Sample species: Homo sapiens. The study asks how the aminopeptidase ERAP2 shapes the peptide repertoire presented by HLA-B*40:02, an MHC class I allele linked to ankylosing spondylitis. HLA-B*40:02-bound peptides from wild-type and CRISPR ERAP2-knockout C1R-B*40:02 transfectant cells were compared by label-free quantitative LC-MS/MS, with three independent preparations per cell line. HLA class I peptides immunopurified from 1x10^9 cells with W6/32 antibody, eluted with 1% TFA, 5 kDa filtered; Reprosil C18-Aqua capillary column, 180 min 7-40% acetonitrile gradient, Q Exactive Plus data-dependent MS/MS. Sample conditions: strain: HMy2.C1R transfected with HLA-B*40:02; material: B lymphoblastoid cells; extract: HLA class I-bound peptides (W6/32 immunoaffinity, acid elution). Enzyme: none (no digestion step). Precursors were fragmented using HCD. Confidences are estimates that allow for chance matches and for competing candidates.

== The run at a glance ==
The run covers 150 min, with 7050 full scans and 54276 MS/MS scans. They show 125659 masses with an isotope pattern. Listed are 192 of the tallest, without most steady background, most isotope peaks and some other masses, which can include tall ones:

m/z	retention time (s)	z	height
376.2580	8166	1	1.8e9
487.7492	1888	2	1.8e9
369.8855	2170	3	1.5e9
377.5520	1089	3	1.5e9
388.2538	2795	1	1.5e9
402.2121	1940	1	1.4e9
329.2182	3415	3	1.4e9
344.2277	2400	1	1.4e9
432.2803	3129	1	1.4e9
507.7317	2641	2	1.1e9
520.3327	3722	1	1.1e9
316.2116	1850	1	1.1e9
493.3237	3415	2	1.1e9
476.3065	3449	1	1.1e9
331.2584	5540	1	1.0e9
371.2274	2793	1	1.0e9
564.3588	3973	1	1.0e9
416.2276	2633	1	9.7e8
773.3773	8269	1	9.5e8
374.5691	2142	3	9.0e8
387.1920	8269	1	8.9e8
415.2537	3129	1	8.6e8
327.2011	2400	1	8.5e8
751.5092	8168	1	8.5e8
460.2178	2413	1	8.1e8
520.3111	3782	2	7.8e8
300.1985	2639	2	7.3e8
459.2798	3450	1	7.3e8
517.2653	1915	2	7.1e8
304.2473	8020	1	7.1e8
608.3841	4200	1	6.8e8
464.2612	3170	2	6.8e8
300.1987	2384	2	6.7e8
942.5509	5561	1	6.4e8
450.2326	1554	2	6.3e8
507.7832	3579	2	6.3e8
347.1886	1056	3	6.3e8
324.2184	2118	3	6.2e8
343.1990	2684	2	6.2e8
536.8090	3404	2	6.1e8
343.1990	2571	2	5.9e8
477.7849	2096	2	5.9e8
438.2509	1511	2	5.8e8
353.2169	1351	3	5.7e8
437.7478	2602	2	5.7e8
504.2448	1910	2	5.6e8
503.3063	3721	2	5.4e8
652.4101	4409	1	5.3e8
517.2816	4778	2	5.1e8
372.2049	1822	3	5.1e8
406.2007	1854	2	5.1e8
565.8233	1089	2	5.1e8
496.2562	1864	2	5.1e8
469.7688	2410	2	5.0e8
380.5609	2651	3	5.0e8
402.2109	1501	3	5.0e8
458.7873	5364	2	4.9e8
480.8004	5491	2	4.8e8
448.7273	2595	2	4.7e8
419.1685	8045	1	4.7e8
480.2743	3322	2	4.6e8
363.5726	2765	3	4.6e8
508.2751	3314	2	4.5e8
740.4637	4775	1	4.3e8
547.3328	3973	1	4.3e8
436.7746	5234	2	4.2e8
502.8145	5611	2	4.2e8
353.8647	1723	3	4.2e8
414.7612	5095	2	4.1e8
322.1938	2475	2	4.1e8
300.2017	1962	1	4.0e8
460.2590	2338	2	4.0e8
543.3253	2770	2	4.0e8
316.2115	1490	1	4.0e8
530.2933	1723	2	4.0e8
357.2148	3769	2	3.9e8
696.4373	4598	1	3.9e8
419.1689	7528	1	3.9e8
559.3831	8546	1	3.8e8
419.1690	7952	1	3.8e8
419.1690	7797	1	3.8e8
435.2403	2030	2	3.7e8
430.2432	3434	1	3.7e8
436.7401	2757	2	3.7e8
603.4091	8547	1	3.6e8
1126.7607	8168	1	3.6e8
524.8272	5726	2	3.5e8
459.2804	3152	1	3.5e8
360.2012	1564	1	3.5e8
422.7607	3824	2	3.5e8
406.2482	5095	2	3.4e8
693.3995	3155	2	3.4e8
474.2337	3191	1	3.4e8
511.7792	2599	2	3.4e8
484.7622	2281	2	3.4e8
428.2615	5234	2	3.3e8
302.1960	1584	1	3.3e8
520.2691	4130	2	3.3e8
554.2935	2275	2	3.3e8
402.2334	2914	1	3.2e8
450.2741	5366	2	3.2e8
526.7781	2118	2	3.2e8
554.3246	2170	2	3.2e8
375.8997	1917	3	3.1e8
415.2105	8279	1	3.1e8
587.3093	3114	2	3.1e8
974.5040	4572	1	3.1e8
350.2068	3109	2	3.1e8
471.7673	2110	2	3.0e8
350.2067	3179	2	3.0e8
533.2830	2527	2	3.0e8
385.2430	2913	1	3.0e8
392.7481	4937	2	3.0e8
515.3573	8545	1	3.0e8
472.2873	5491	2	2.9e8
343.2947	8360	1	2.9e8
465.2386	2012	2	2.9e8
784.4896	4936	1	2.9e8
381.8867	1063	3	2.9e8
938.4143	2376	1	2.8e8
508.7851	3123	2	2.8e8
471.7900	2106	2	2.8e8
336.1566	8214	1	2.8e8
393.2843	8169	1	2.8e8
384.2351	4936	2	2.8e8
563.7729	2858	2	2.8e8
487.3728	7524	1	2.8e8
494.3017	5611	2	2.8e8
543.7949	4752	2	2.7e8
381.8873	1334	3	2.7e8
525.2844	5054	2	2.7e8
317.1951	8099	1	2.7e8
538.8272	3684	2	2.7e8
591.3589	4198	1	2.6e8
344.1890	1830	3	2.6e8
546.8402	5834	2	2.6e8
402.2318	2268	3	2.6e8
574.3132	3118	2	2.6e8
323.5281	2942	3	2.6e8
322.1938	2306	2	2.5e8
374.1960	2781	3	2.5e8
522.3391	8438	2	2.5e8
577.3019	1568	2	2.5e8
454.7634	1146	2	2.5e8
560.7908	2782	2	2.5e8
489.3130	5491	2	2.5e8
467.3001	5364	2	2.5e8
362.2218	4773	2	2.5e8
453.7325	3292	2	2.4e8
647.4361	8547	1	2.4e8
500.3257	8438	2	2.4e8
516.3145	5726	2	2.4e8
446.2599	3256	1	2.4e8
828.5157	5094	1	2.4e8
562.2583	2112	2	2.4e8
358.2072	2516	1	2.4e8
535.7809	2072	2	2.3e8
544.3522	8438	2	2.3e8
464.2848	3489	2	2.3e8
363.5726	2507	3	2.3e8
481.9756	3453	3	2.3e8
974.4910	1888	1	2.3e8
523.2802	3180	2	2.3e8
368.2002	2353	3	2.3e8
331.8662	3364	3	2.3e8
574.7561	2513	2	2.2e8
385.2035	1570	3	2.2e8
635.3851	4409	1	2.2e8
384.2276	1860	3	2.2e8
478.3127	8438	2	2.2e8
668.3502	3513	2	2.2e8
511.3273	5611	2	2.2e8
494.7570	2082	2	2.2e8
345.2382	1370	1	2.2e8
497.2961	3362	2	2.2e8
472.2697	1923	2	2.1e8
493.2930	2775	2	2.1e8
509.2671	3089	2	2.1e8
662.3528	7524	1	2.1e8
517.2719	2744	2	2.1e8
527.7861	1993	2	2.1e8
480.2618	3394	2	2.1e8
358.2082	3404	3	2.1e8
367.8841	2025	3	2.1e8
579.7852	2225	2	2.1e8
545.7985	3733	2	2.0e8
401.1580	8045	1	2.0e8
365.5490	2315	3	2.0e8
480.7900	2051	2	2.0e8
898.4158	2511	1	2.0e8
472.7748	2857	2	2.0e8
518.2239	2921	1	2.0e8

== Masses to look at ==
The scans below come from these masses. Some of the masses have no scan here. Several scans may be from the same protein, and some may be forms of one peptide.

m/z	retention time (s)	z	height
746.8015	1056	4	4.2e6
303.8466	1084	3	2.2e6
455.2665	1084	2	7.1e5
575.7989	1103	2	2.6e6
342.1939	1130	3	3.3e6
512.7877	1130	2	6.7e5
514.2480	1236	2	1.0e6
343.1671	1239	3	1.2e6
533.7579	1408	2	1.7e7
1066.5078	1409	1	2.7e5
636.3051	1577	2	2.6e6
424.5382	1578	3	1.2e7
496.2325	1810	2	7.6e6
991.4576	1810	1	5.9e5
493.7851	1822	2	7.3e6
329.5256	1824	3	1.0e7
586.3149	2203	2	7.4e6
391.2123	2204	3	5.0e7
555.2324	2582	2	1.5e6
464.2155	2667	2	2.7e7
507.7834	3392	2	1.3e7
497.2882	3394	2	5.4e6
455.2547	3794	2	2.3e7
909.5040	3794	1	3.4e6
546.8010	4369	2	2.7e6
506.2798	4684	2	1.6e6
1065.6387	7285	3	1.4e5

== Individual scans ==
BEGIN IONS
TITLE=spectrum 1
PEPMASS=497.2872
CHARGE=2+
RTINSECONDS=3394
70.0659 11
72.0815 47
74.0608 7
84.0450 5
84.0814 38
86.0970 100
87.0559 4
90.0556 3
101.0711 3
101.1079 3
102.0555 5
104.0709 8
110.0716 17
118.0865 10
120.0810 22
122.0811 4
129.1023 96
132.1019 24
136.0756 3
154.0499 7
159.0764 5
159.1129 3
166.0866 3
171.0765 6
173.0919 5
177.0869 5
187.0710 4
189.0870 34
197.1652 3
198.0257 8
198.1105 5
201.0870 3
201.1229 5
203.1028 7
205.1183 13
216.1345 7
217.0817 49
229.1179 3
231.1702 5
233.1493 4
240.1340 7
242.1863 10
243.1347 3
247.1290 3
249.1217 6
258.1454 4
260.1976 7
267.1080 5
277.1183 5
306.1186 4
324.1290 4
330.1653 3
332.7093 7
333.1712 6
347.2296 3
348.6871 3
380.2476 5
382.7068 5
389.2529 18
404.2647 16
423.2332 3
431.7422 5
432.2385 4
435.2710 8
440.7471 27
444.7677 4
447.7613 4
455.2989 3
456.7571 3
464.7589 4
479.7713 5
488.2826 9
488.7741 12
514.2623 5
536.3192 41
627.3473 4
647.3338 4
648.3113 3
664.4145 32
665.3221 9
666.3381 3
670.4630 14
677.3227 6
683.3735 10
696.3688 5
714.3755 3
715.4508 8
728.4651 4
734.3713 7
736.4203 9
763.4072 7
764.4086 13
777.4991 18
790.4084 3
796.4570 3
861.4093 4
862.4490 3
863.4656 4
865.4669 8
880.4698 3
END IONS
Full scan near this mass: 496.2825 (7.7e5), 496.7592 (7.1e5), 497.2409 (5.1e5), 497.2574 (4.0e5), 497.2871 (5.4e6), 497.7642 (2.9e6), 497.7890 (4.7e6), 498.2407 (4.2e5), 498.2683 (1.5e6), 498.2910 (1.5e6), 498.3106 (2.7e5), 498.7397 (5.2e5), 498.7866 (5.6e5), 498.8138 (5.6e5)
Peak annotations:
- imm T, 74.0608
- imm E-H2O, 84.0450
- imm K-NH3, 84.0814
- imm L/I, 86.0970
- imm K, 101.1079
- imm E, 102.0555
- imm F, 120.0810
- y1, 132.1019
- a2, 189.0870
- b2, 217.0817
- b3, 330.1653
- y5^2, 332.7093
- y6-H2O^2, 380.2476
- y6^2, 389.2529
- b7-NH3^2, 423.2332
- b7^2, 431.7422
- y3, 435.2710
- y7-H2O^2, 444.7677
- parent-H2O^2, 488.2826
- parent-NH3^2, 488.7741
- y4, 536.3192
- y5, 664.4145
- y6, 777.4991
Possible identities: {"SELKTFRL": "75%"}

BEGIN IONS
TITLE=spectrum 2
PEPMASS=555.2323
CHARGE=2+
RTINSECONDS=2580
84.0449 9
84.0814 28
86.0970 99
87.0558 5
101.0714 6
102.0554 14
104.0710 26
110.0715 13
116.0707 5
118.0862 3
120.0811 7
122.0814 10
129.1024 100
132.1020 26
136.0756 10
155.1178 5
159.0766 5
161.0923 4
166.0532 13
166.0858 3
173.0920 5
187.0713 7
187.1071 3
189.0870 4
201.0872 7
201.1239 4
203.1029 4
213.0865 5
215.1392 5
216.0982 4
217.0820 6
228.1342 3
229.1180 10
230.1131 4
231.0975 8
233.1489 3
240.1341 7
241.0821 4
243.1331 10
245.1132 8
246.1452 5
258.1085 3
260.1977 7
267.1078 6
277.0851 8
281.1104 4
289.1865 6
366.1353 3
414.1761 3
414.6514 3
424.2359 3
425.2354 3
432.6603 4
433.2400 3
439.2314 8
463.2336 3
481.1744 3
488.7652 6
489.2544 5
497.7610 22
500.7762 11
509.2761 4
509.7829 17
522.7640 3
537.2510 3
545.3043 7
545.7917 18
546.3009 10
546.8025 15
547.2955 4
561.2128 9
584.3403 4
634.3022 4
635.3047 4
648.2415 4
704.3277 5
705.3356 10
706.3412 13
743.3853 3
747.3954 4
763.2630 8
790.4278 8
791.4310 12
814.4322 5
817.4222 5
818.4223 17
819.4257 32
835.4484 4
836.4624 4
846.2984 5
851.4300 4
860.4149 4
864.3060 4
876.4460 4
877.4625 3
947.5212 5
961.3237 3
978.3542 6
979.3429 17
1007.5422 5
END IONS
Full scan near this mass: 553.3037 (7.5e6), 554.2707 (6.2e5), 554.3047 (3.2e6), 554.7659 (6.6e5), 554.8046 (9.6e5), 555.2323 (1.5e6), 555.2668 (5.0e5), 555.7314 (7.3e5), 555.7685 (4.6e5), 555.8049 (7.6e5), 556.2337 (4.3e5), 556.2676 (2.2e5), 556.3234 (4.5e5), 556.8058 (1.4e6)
Peak annotations:
- imm E-H2O, 84.0449
- imm L/I, 86.0970
- imm N, 87.0558
- imm E, 102.0554
- imm H, 110.0715
- imm F, 120.0811
- y1, 132.1020
- y2-H2O, 228.1342
- y2-NH3, 229.1180
- y2, 246.1452
- b2, 267.1078
- b4^2, 281.1104
- b3, 414.1761
- b7^2, 432.6603
- b8-NH3^2, 481.1744
- b4, 561.2128
- b5, 648.2415
- b6, 763.2630
- b7-H2O, 846.2984
- b7, 864.3060
- b8-NH3, 961.3237
- b8, 978.3542
Possible identities: {"HEFM(+15.99)SDTNL": "99%"}
From: Dedicator of cytokinesis protein 2 (DOCK2, Q92608)

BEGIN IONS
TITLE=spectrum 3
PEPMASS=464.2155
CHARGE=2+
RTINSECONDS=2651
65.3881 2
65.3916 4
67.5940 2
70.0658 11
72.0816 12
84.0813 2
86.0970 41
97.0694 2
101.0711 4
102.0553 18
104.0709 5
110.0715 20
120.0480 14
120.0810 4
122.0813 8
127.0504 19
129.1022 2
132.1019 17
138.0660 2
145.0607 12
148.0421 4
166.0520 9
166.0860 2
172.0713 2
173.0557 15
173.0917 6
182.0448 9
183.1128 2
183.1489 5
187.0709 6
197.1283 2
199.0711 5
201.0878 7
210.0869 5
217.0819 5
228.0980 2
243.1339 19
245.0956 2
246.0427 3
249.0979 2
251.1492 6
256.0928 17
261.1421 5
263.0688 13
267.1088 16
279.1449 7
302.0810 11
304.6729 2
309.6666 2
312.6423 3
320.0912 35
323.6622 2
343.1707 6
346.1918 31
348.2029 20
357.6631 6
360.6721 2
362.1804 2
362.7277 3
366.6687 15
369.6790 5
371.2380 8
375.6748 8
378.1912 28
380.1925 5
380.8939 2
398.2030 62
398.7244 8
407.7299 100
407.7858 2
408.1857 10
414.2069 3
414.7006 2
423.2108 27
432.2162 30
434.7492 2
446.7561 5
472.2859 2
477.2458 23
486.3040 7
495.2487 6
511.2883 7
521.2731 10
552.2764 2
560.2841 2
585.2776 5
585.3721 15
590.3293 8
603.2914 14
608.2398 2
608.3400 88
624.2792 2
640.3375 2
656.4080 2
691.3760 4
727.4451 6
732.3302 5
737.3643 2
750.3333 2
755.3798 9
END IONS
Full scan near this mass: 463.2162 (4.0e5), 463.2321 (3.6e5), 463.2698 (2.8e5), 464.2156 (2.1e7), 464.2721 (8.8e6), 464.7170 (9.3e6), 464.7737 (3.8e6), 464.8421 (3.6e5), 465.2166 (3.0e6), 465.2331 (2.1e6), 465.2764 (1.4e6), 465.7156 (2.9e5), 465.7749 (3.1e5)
Peak annotations:
- imm P, 70.0658
- imm L/I, 86.0970
- imm E, 102.0553
- imm H, 110.0715
- y1, 132.1019
- a2, 145.0607
- b2, 173.0557
- y2-H2O, 243.1339
- b3-CH4SO, 256.0928
- y2, 261.1421
- b3-H2O, 302.0810
- y5^2, 304.6729
- b3, 320.0912
- y6-CH4SO^2, 346.1918
- internal-PIH, 348.2029
- y6^2, 378.1912
- y3-H2O, 380.1925
- y3, 398.2030
- parent-CH4SO^2, 432.2162
- internal-PIHE, 477.2458
- y4, 511.2883
- y5-H2O, 590.3293
- b6-CH4SO, 603.2914
- y5, 608.3400
- y6-CH4SO, 691.3760
- b7-CH4SO, 732.3302
- y6-H2O, 737.3643
- y6, 755.3798
Possible identities: {"GDM(+15.99)PIHEL": "99%"}
From: Mesoderm induction early response protein 1 (MIER1, Q8N108)

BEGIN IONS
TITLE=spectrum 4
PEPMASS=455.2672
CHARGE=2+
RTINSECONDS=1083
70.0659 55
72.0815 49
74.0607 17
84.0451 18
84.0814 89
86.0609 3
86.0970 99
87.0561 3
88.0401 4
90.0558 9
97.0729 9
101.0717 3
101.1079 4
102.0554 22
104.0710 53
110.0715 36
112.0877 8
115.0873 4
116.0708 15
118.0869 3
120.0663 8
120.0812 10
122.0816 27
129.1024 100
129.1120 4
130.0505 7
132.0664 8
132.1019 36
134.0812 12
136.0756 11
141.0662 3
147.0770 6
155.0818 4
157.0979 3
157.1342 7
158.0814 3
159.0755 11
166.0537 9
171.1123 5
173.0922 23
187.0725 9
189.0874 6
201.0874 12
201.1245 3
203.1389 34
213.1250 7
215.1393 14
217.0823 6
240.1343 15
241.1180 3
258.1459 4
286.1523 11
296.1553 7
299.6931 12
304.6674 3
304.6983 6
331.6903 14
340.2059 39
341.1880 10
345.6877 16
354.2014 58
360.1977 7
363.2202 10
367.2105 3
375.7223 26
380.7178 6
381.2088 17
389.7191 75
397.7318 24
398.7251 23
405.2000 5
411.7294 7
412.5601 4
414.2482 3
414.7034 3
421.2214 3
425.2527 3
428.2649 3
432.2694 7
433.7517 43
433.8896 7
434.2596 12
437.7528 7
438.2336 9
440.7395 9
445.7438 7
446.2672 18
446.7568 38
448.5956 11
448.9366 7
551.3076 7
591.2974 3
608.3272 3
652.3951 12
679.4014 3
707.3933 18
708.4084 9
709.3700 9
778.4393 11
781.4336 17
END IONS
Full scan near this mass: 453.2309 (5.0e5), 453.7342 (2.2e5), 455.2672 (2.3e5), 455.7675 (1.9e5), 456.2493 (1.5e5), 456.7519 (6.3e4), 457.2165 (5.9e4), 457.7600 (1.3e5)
Peak annotations:
- imm V, 72.0815
- imm E-H2O, 84.0451
- imm K-NH3, 84.0814
- imm L/I, 86.0970
- a1, 101.1079
- imm E, 102.0554
- imm H, 110.0715
- imm R-NH3, 112.0877
- y1, 132.1019
- y2, 203.1389
- b2-H2O, 240.1343
- b2-NH3, 241.1180
- b2, 258.1459
- b5-NH3^2, 296.1553
- b5^2, 304.6674
- b6-NH3^2, 345.6877
- b6^2, 354.2014
- b7-H2O^2, 380.7178
- b7-NH3^2, 381.2088
- b7^2, 389.7191
- b3, 414.2482
- parent-H2O^2, 446.2672
- parent-NH3^2, 446.7568
- b4, 551.3076
- b5-NH3, 591.2974
- b5, 608.3272
- y6, 652.3951
- a6, 679.4014
- b6, 707.3933
- b7, 778.4393
- y7, 781.4336
Possible identities: {"KERHGVAI": "99%"}
From: Dedicator of cytokinesis protein 2 (DOCK2, Q92608)

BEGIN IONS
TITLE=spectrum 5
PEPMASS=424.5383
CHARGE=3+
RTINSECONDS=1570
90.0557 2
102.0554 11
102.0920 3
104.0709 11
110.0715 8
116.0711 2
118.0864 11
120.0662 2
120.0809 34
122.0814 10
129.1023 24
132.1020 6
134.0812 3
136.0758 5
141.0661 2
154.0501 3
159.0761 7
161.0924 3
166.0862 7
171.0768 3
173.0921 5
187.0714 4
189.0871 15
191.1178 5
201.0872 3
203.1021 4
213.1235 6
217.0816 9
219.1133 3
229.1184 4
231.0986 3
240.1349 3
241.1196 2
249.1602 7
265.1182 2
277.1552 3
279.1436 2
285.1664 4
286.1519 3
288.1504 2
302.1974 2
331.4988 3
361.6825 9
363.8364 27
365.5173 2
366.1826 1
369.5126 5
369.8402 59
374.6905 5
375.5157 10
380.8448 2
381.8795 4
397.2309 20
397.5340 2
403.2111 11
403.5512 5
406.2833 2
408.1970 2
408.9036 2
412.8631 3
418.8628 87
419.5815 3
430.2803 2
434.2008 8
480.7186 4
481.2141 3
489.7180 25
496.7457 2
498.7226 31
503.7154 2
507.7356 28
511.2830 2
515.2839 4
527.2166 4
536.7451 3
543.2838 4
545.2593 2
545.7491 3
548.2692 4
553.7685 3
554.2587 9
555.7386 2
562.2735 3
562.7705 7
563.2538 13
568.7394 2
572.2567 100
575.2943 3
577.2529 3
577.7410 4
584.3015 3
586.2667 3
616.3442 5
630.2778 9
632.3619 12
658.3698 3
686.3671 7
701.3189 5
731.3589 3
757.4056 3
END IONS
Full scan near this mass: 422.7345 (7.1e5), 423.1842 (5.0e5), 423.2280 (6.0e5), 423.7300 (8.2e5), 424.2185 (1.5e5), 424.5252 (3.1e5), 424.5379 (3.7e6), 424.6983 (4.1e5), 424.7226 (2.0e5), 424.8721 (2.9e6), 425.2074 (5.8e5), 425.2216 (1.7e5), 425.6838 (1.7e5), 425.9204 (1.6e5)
Peak annotations:
- imm E, 102.0554
- imm F, 120.0809
- imm Y, 136.0758
- y1, 166.0862
- b2-H2O, 240.1349
- b2-NH3, 241.1196
- y5^2, 361.6825
- parent-NH3^3, 418.8628
- y7^2, 507.7356
- b8^2, 553.7685
- y8-H2O^2, 563.2538
- y8^2, 572.2567
Possible identities: {"KEYERREDF": "99%"}
From: Dedicator of cytokinesis protein 2 (DOCK2, Q92608) (or a close relative)

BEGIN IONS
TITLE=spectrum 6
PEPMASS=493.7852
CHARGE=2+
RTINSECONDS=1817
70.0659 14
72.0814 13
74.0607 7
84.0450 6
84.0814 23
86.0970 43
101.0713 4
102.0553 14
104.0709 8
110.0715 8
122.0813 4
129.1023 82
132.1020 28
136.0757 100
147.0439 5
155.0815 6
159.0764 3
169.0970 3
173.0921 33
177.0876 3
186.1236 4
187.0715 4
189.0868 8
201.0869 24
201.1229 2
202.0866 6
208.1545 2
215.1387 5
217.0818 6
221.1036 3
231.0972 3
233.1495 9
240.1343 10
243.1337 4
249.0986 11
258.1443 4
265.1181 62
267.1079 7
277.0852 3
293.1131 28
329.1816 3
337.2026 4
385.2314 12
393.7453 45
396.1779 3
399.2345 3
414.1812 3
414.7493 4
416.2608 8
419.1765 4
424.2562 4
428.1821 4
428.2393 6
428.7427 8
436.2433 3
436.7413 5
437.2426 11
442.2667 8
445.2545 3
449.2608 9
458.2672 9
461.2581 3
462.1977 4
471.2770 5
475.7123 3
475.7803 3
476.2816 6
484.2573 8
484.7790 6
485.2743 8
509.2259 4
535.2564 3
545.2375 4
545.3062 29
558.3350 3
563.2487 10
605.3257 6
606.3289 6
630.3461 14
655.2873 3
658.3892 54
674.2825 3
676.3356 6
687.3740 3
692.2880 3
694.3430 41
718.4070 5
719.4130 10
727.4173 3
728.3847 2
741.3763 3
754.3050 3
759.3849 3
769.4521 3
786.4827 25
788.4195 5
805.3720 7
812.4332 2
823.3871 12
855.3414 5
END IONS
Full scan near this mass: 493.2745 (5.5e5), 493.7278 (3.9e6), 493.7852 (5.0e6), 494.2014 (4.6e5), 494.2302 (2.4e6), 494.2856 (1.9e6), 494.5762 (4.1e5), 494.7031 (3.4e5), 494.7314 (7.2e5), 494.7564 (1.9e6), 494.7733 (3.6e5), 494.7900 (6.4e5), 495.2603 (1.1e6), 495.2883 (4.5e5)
Peak annotations:
- imm E-H2O, 84.0450
- imm K-NH3, 84.0814
- imm L/I, 86.0970
- imm Q, 101.0713
- imm E, 102.0553
- y1, 132.1020
- a2, 173.0921
- b2, 201.0869
- y2-NH3, 243.1337
- b3, 329.1816
- y6-NH3^2, 385.2314
- y6^2, 393.7453
- y3-NH3, 399.2345
- y3, 416.2608
- b4-H2O, 424.2562
- b7^2, 428.2393
- b4, 442.2667
- y7-H2O^2, 449.2608
- y7^2, 458.2672
- parent-H2O^2, 484.7790
- parent-NH3^2, 485.2743
- y4, 545.3062
- y5, 658.3892
- b6, 727.4173
- y6-NH3, 769.4521
- y6, 786.4827
Possible identities: {"AEKLERQL": "99%"}
From: Ribosome biogenesis protein NOP53 (NOP53, Q9NZM5)
Probably mixed in: YEGKM(+15.99)ETL (2+, m/z 493.73): y2 233.1495, b2 293.1131, y4 509.2259, y6 694.3430, b6 754.3050, y7 823.3871

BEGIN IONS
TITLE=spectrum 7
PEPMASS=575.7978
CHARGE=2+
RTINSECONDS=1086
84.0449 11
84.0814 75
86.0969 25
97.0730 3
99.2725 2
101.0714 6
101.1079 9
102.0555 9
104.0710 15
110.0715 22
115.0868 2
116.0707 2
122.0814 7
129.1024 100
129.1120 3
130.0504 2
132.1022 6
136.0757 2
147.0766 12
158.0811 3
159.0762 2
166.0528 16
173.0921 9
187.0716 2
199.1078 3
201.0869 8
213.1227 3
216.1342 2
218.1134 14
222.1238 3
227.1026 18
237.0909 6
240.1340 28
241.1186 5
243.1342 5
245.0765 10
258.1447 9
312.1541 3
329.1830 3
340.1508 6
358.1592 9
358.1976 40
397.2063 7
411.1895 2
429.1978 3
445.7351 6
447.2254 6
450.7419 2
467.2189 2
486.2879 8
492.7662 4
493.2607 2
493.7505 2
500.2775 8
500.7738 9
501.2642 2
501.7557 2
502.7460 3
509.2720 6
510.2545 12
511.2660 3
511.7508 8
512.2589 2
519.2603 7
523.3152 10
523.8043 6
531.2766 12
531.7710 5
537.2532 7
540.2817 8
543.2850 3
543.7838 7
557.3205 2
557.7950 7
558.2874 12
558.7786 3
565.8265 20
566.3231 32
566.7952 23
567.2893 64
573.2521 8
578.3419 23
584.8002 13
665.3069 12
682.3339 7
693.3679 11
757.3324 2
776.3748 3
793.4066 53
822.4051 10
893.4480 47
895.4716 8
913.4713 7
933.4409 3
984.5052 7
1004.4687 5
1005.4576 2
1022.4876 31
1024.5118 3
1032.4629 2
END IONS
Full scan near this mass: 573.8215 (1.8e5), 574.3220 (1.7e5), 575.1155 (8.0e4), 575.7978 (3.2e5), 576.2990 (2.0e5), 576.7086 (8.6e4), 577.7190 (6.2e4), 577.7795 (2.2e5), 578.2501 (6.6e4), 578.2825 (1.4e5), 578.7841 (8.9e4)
Peak annotations:
- imm E-H2O, 84.0449
- imm K-NH3, 84.0814
- a1, 101.1079
- imm E, 102.0555
- imm R, 129.1120
- b2-H2O, 240.1340
- b2-NH3, 241.1186
- b2, 258.1447
- b3-NH3, 312.1541
- b3, 329.1830
- y8^2, 447.2254
- b8^2, 467.2189
- y9-H2O^2, 502.7460
- y9^2, 511.7508
- b9^2, 531.2766
- parent-H2O^2, 566.7952
- parent-NH3^2, 567.2893
- b5, 573.2521
- y5, 578.3419
- y6, 693.3679
- y7, 822.4051
- y8, 893.4480
- b8, 933.4409
- y9-H2O, 1004.4687
- y9-NH3, 1005.4576
- y9, 1022.4876
Possible identities: {"KEAEDGFRKA": "99%"}
From: Protein kinase C and casein kinase substrate in neurons protein 2 (PACSIN2, Q9UNF0) (or a close relative)

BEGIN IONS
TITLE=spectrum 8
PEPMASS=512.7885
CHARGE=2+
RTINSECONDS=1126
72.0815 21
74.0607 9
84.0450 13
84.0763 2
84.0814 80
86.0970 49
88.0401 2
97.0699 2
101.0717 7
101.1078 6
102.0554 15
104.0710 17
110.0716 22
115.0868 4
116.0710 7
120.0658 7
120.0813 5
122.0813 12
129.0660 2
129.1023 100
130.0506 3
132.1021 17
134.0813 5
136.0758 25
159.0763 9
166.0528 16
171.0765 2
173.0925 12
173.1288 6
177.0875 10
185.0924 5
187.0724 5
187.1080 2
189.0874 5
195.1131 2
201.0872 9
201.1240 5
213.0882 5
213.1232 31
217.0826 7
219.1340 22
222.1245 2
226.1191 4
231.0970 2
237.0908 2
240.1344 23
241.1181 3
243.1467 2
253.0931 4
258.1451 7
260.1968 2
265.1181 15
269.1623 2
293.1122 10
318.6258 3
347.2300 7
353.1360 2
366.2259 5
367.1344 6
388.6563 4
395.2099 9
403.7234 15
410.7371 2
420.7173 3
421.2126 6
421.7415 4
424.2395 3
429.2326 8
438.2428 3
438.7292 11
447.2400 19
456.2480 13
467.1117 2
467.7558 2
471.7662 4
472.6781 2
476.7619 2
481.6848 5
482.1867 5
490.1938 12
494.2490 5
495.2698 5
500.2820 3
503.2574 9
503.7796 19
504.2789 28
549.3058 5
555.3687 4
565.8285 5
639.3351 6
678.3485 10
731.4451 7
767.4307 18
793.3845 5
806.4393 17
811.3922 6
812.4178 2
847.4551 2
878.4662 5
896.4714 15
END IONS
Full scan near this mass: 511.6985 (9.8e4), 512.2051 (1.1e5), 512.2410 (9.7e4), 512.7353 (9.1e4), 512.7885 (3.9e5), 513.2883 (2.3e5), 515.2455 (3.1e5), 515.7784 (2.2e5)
Peak annotations:
- imm E-H2O, 84.0450
- imm K-NH3, 84.0814
- imm L/I, 86.0970
- a1, 101.1078
- imm E, 102.0554
- y1, 132.1021
- imm Y, 136.0758
- y2-H2O, 201.1240
- y2, 219.1340
- b2-H2O, 240.1344
- b2-NH3, 241.1181
- b2, 258.1451
- y3, 347.2300
- b6-NH3^2, 395.2099
- b6^2, 403.7234
- b7-NH3^2, 438.7292
- b7^2, 447.2400
- parent-H2O^2, 503.7796
- parent-NH3^2, 504.2789
- b4, 549.3058
- y5, 639.3351
- b5, 678.3485
- y6, 767.4307
- b6, 806.4393
- y7-H2O, 878.4662
- y7, 896.4714
Possible identities: {"KEKYEKSL": "99%"}
From: Protein kinase C and casein kinase substrate in neurons protein 2 (PACSIN2, Q9UNF0)

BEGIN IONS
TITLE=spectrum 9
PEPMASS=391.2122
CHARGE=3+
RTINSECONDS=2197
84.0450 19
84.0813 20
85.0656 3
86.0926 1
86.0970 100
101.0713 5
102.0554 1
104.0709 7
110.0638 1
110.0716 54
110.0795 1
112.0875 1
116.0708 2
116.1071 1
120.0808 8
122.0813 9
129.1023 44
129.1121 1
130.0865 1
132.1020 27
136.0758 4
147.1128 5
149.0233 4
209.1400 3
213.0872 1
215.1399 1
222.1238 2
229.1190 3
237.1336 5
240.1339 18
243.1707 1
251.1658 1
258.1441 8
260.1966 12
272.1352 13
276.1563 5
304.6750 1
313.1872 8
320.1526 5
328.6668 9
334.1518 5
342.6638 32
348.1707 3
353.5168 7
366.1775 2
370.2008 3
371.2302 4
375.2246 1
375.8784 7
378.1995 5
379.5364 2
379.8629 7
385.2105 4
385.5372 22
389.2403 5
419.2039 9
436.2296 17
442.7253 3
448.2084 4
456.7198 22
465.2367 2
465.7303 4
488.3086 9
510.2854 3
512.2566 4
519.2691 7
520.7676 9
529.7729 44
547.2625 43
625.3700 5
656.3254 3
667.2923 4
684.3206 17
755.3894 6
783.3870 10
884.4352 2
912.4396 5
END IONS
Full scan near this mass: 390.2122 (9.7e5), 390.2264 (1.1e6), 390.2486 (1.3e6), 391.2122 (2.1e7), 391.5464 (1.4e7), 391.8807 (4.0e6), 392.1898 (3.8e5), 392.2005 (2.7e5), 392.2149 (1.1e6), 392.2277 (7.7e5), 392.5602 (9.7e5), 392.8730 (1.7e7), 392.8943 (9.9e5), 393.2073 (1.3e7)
Peak annotations:
- imm E-H2O, 84.0450
- imm K-NH3, 84.0813
- imm L/I, 86.0970
- imm Q, 101.0713
- imm E, 102.0554
- imm H, 110.0716
- imm R-NH3, 112.0875
- imm F, 120.0808
- a1, 129.1121
- y1, 132.1020
- internal-HV-CO, 209.1400
- internal-VE, 229.1190
- internal-HV, 237.1336
- internal-EK-H2O, 240.1339
- y2-NH3, 243.1707
- internal-EK, 258.1441
- y2, 260.1966
- b2, 272.1352
- y5-NH3^2, 304.6750
- y5^2, 313.1872
- b5-NH3^2, 334.1518
- b5^2, 342.6638
- internal-HVE, 366.1775
- y3-H2O, 371.2302
- parent-H2O^3, 385.2105
- parent-NH3^3, 385.5372
- y3, 389.2403
- b3, 419.2039
- b7-NH3^2, 448.2084
- b7^2, 456.7198
- y4, 488.3086
- b8-NH3^2, 512.2566
- a4, 519.2691
- b8^2, 520.7676
- b4, 547.2625
- y5, 625.3700
- a5, 656.3254
- b5-NH3, 667.2923
- b5, 684.3206
- b6, 783.3870
- a7, 884.4352
- b7, 912.4396
Possible identities: {"RDFQHVEKL": "99%"}
From: Signal-transducing adaptor protein 2 (STAP2, Q9UGK3)

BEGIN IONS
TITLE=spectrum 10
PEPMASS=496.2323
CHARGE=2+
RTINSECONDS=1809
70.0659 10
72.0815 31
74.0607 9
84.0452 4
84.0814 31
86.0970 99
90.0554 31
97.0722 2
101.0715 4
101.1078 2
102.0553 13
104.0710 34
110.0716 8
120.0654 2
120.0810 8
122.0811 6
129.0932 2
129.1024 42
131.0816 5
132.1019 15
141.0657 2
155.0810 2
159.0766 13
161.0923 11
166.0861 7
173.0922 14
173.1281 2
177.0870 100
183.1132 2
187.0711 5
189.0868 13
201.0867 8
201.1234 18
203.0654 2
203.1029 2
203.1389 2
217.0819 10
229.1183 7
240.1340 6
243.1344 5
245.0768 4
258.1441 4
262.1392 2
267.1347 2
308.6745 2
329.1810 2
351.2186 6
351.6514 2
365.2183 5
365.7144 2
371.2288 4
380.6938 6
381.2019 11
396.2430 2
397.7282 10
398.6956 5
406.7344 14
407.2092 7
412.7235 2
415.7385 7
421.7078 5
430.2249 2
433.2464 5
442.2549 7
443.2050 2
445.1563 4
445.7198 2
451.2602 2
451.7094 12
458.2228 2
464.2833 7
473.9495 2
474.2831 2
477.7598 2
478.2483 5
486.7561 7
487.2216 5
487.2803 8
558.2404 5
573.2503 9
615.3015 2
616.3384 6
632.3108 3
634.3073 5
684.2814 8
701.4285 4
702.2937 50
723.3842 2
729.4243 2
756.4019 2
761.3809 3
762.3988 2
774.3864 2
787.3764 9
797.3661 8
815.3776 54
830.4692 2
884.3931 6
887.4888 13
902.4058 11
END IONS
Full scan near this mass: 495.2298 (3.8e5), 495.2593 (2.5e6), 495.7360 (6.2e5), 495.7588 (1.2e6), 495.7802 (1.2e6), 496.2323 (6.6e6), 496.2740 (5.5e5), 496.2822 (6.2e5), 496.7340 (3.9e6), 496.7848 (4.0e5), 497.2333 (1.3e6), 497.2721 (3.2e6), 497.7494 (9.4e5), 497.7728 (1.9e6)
Peak annotations:
- imm E-H2O, 84.0452
- imm K-NH3, 84.0814
- imm L/I, 86.0970
- y1, 90.0554
- a1, 101.1078
- imm E, 102.0553
- y2-H2O, 159.0766
- internal-EA-CO, 173.0922
- internal-LS-CO, 173.1281
- y2, 177.0870
- internal-LS-H2O, 183.1132
- internal-EA, 201.0867
- internal-LS, 201.1234
- internal-ED-CO, 217.0819
- b2-H2O, 240.1340
- internal-EL, 243.1344
- internal-ED, 245.0768
- b2, 258.1441
- b3, 329.1810
- b6^2, 351.6514
- internal-EAED, 445.1563
- b8^2, 451.7094
- b4, 458.2228
- parent-H2O^2, 487.2216
- b5, 573.2503
- b6-H2O, 684.2814
- b6, 702.2937
- b7-H2O, 797.3661
- b7, 815.3776
- b8-H2O, 884.3931
- b8, 902.4058
Possible identities: {"KEAEDELSA": "99%"}
From: Lon protease homolog, mitochondrial (LONP1, P36776)

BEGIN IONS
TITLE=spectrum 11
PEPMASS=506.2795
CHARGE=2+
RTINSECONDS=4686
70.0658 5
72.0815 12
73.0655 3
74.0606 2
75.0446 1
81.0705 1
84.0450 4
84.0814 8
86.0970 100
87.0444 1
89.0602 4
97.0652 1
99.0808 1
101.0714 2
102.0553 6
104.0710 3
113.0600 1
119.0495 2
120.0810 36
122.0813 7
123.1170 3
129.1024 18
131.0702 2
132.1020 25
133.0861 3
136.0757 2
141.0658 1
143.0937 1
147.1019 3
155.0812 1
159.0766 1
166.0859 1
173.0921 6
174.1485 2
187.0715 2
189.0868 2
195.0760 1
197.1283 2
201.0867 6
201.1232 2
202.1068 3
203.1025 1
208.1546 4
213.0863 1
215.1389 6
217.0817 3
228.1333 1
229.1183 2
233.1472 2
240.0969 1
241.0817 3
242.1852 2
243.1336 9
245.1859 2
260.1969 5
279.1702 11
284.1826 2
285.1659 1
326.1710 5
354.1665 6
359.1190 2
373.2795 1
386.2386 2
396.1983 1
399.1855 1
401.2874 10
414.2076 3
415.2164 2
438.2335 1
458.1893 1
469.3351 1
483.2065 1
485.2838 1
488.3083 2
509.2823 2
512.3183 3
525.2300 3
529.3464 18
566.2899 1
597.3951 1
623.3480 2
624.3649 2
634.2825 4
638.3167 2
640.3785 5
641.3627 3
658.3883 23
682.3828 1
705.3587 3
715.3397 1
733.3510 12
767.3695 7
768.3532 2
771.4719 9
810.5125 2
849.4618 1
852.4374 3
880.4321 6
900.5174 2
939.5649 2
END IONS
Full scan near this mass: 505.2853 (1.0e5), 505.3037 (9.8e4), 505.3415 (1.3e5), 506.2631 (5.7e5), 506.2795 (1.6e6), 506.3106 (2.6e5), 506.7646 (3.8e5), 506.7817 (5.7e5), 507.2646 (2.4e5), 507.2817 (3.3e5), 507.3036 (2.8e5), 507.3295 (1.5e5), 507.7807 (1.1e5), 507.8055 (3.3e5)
Peak annotations:
- a1, 84.0450
- imm L/I, 86.0970
- imm Q, 101.0714
- imm E, 102.0553
- y1, 132.1020
- a2, 213.0863
- internal-EI-CO, 215.1389
- b2, 241.0817
- internal-EI, 243.1336
- y2, 245.1859
- internal-QR, 285.1659
- a3, 326.1710
- b3, 354.1665
- y6^2, 386.2386
- internal-EQR-H2O, 396.1983
- y3, 401.2874
- internal-EQR, 414.2076
- b4, 483.2065
- y4-NH3, 512.3183
- y4, 529.3464
- y5-H2O, 640.3785
- y5-NH3, 641.3627
- y5, 658.3883
- b6, 767.3695
- y6, 771.4719
- y7, 900.5174
Possible identities: {"(-17.03)-QEIEQRLL": "80%", "(-17.03)-QELEQRLL": "15%"}
These differ only by I and L, which have the same mass.
From: Transcriptional repressor p66-alpha (GATAD2A, Q86YP4) (or a close relative)

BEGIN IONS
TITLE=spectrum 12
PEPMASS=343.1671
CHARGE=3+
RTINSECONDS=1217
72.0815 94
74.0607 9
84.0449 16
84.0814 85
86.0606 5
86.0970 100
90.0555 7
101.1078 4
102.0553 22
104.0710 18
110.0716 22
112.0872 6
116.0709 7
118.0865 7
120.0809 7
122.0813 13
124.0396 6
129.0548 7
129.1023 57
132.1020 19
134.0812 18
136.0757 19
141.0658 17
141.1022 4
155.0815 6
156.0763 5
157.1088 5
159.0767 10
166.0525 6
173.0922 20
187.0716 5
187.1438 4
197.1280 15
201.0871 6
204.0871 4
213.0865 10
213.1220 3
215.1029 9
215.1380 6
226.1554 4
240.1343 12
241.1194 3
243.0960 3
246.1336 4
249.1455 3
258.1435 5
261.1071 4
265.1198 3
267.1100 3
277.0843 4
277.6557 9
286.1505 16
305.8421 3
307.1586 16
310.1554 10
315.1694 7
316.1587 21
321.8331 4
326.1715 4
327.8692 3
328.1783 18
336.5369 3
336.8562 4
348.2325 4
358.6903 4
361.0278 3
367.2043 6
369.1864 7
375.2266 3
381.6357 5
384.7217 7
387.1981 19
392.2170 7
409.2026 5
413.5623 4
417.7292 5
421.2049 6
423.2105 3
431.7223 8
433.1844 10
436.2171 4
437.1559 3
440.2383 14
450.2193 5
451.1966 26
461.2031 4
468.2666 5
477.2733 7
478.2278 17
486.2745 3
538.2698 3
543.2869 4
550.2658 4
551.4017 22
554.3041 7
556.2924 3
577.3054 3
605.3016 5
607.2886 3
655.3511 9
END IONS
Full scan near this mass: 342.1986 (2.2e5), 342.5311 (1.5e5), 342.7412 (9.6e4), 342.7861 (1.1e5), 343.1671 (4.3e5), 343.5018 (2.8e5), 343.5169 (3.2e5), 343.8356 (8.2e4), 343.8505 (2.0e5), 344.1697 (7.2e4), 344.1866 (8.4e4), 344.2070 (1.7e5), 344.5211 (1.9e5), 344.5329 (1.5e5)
Peak annotations:
- imm V, 72.0815
- imm E-H2O, 84.0449
- imm K-NH3, 84.0814
- a1, 101.1078
- imm E, 102.0553
- imm R-NH3, 112.0872
- imm Y, 136.0757
- y1, 166.0525
- b2-H2O, 240.1343
- b2-NH3, 241.1194
- b2, 258.1435
- y2-H2O, 277.0843
- parent-CH4SO^3, 321.8331
- b6-NH3^2, 358.6903
- b6^2, 367.2043
- y3-CH4SO, 387.1981
- b3, 421.2049
- b7-NH3^2, 423.2105
- b7^2, 431.7223
- y3-H2O, 433.1844
- y3, 451.1966
- b4-NH3, 461.2031
- b4, 478.2278
- y5-CH4SO, 543.2869
- y4, 550.2658
- b5, 577.3054
- y5, 607.2886
Possible identities: {"KEYGVREM(+15.99)": "99%"}
From: Dedicator of cytokinesis protein 2 (DOCK2, Q92608)

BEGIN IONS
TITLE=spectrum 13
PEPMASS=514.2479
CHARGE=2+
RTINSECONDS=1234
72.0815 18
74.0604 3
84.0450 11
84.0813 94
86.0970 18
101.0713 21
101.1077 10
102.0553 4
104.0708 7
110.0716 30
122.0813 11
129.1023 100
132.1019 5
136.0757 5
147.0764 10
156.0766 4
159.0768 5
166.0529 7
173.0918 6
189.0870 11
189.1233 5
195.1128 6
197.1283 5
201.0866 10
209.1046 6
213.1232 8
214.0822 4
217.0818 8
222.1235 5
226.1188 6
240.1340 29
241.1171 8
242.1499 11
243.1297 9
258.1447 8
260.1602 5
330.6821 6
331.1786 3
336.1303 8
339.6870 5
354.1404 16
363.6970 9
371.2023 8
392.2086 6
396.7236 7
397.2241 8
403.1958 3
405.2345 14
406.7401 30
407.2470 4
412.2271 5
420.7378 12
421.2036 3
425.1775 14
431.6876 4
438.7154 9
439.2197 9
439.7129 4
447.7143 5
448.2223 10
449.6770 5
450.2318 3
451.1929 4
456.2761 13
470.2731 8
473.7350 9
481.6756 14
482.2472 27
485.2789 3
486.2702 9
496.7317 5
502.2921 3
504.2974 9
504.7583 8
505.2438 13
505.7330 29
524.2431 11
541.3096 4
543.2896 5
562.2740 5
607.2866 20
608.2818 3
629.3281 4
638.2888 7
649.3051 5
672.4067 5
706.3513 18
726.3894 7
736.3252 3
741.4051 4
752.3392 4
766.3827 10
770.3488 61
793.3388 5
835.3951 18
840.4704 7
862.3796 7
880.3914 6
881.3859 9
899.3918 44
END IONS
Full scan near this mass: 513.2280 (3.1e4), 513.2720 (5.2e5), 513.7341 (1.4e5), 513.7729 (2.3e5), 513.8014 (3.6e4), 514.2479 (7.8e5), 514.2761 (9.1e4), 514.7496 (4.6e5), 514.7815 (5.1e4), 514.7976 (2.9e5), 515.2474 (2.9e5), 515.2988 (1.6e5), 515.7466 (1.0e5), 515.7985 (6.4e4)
The same neutral mass as scan 12, in a different charge state and at about the same time. Recurring here: scan 12's b2, b3, y1, y3 and y5.
Peak annotations:
- imm V, 72.0815
- imm E-H2O, 84.0450
- imm K-NH3, 84.0813
- a1, 101.1077
- imm E, 102.0553
- imm Y, 136.0757
- y1, 166.0529
- b2-H2O, 240.1340
- b2-NH3, 241.1171
- b2, 258.1447
- b3-H2O, 403.1958
- b3, 421.2036
- y3, 451.1929
- parent-CH4SO^2, 482.2472
- parent-H2O^2, 505.2438
- parent-NH3^2, 505.7330
- y5-CH4SO, 543.2896
- y5, 607.2866
- y6-CH4SO, 706.3513
- y6-H2O, 752.3392
- y6, 770.3488
- y7-CH4SO, 835.3951
- y7-H2O, 881.3859
- y7, 899.3918
Possible identities: {"KEYGVREM(+15.99)": "99%"}
From: Dedicator of cytokinesis protein 2 (DOCK2, Q92608)
Probably mixed in: SEHAVNKQL (2+, m/z 513.27): y1 132.1019, b2 217.0818, y2 260.1602, b3 354.1404, b4 425.1775, b5 524.2431, b6 638.2888, y6 672.4067, b7 766.3827

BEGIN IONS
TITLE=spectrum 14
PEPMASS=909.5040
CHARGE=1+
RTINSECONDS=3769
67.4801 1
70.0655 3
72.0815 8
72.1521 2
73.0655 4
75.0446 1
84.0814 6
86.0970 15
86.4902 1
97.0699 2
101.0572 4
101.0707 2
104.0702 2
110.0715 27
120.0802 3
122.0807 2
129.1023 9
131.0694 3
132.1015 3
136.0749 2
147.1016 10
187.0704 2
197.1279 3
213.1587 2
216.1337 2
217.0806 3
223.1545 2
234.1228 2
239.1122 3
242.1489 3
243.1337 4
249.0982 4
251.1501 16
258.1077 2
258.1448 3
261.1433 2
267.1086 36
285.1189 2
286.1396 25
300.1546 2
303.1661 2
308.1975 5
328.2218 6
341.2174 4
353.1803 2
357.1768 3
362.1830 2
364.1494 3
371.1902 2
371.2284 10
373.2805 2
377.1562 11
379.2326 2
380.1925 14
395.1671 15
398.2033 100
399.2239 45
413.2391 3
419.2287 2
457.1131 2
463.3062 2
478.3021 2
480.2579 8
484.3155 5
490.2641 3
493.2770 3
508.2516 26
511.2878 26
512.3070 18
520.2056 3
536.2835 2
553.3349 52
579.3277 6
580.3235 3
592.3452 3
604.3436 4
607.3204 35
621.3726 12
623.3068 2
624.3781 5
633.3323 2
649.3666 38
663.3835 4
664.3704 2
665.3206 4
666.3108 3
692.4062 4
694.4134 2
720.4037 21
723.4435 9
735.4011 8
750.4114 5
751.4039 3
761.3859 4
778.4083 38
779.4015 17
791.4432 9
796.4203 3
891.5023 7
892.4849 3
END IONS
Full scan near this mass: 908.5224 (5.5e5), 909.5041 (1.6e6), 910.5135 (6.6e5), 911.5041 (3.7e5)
Peak annotations:
- imm V, 72.0815
- imm L/I, 86.0970
- imm H, 110.0715
- y1, 132.1015
- b2, 187.0704
- internal-VI, 213.1587
- internal-IH-CO, 223.1545
- internal-HE-CO, 239.1122
- y2-H2O, 243.1337
- internal-HE-H2O, 249.0982
- internal-IH, 251.1501
- a3, 258.1448
- y2, 261.1433
- internal-HE, 267.1086
- b3, 286.1396
- a4, 371.2284
- y3-H2O, 380.1925
- y3, 398.2033
- b4, 399.2239
- internal-VIIH, 463.3062
- a5, 484.3155
- y4-H2O, 493.2770
- y4, 511.2878
- b5, 512.3070
- a6, 621.3726
- b6, 649.3666
- y6, 723.4435
- a7, 750.4114
- b7, 778.4083
- parent-NH3, 892.4849
Possible identities: {"ADVIIHEI": "99%"}
From: Aminopeptidase B (RNPEP, Q9H4A4)
Probably mixed in: VEQPPLAGV (1+, m/z 909.51): b3 357.1768, y6 553.3349, b6 664.3704, b7 735.4011

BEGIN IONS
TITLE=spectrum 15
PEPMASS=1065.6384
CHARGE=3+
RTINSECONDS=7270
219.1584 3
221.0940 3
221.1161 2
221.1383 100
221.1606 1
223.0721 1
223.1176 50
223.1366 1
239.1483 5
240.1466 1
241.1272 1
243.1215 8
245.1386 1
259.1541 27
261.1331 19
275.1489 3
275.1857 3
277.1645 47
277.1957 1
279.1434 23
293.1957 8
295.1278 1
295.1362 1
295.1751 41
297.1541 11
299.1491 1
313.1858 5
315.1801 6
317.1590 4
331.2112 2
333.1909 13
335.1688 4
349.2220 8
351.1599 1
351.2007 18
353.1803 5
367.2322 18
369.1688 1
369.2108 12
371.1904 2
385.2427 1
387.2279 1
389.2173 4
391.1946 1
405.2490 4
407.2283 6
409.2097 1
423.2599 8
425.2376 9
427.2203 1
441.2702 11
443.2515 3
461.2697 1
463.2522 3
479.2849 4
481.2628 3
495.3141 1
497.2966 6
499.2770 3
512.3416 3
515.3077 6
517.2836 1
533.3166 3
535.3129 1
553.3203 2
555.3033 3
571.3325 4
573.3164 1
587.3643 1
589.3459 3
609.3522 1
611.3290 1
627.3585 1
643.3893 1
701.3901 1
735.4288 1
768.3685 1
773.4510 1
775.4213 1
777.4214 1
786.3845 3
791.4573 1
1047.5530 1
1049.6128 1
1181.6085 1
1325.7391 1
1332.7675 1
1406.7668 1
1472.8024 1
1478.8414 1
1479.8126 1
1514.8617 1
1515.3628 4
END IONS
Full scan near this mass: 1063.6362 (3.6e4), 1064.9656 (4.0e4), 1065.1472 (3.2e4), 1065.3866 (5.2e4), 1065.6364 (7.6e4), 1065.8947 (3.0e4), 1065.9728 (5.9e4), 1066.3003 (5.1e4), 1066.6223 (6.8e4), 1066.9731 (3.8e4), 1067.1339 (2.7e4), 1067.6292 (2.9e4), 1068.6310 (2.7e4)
Peak annotations: no ion series assigned
Possible identities: none found

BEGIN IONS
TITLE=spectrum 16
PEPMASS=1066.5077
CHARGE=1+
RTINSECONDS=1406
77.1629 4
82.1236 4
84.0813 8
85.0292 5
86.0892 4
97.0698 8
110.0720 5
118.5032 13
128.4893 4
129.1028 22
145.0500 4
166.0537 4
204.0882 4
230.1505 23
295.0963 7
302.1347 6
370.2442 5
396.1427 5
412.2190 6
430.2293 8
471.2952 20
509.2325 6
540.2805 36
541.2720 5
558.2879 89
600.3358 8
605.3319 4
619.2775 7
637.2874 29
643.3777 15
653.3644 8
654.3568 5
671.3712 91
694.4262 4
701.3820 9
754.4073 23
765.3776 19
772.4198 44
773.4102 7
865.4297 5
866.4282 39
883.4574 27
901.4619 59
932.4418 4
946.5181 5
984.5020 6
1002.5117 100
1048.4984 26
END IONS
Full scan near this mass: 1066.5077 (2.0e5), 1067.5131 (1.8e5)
Peak annotations:
- imm K-NH3, 84.0813
- y1, 166.0537
- internal-TK, 230.1505
- y2, 295.0963
- b3, 302.1347
- internal-KQL, 370.2442
- y3, 396.1427
- b4-H2O, 412.2190
- b4, 430.2293
- internal-TKQL, 471.2952
- y4, 509.2325
- b5-H2O, 540.2805
- b5, 558.2879
- y5-H2O, 619.2775
- y5, 637.2874
- a6, 643.3777
- b6-H2O, 653.3644
- b6, 671.3712
- y6-CH4SO, 701.3820
- b7-H2O, 754.4073
- y6, 765.3776
- b7, 772.4198
- y7, 866.4282
- b8-H2O, 883.4574
- b8, 901.4619
- parent-CH4SO, 1002.5117
- parent-H2O, 1048.4984
Possible identities: {"AETKQLTEM(+15.99)": "99%"}
From: Transcription factor BTF3 (BTF3, P20290)

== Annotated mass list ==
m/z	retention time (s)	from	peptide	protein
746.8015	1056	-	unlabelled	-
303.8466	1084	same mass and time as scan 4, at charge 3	KERHGVAI	DOCK2
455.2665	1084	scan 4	KERHGVAI	DOCK2
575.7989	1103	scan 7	KEAEDGFRKA	PACSIN2 (or a close relative)
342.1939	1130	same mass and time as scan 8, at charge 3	KEKYEKSL	PACSIN2
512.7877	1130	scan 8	KEKYEKSL	PACSIN2
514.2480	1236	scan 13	KEYGVREM(+15.99)	DOCK2
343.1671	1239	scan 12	KEYGVREM(+15.99)	DOCK2
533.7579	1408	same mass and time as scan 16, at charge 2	AETKQLTEM(+15.99)	BTF3
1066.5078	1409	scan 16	AETKQLTEM(+15.99)	BTF3
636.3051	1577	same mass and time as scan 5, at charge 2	KEYERREDF	DOCK2 (or a close relative)
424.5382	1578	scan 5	KEYERREDF	DOCK2 (or a close relative)
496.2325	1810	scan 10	KEAEDELSA	LONP1
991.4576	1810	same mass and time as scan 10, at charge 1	KEAEDELSA	LONP1
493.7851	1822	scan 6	AEKLERQL	NOP53
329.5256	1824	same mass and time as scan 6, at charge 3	AEKLERQL	NOP53
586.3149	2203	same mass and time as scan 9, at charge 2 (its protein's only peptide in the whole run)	RDFQHVEKL	STAP2 (rests on one peptide)
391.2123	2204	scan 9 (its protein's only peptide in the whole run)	RDFQHVEKL	STAP2 (rests on one peptide)
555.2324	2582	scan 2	HEFM(+15.99)SDTNL	DOCK2
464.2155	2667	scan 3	GDM(+15.99)PIHEL	MIER1
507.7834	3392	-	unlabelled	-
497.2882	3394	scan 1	SELKTFRL (uncertain)	-
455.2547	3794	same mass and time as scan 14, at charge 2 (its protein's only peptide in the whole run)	ADVIIHEI	RNPEP (rests on one peptide)
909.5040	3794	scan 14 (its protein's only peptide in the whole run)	ADVIIHEI	RNPEP (rests on one peptide)
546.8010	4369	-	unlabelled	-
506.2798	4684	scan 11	(-17.03)-QEIEQRLL (I or L uncertain)	GATAD2A (or a close relative)
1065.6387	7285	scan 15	unlabelled	-

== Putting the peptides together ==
- Scans 2, 4, 5, 12 and 13: 4 peptides of Dedicator of cytokinesis protein 2 (DOCK2, Q92608). These scans cover residues 9-16, 1366-1374, 1615-1622 and 1727-1735 of its 1830 residues. 1 of the peptides could also come from a close relative.
- Scans 7 and 8: 2 peptides of Protein kinase C and casein kinase substrate in neurons protein 2 (PACSIN2, Q9UNF0). These scans cover residues 132-141 and 205-212 of its 486 residues. 1 of the peptides could also come from a close relative.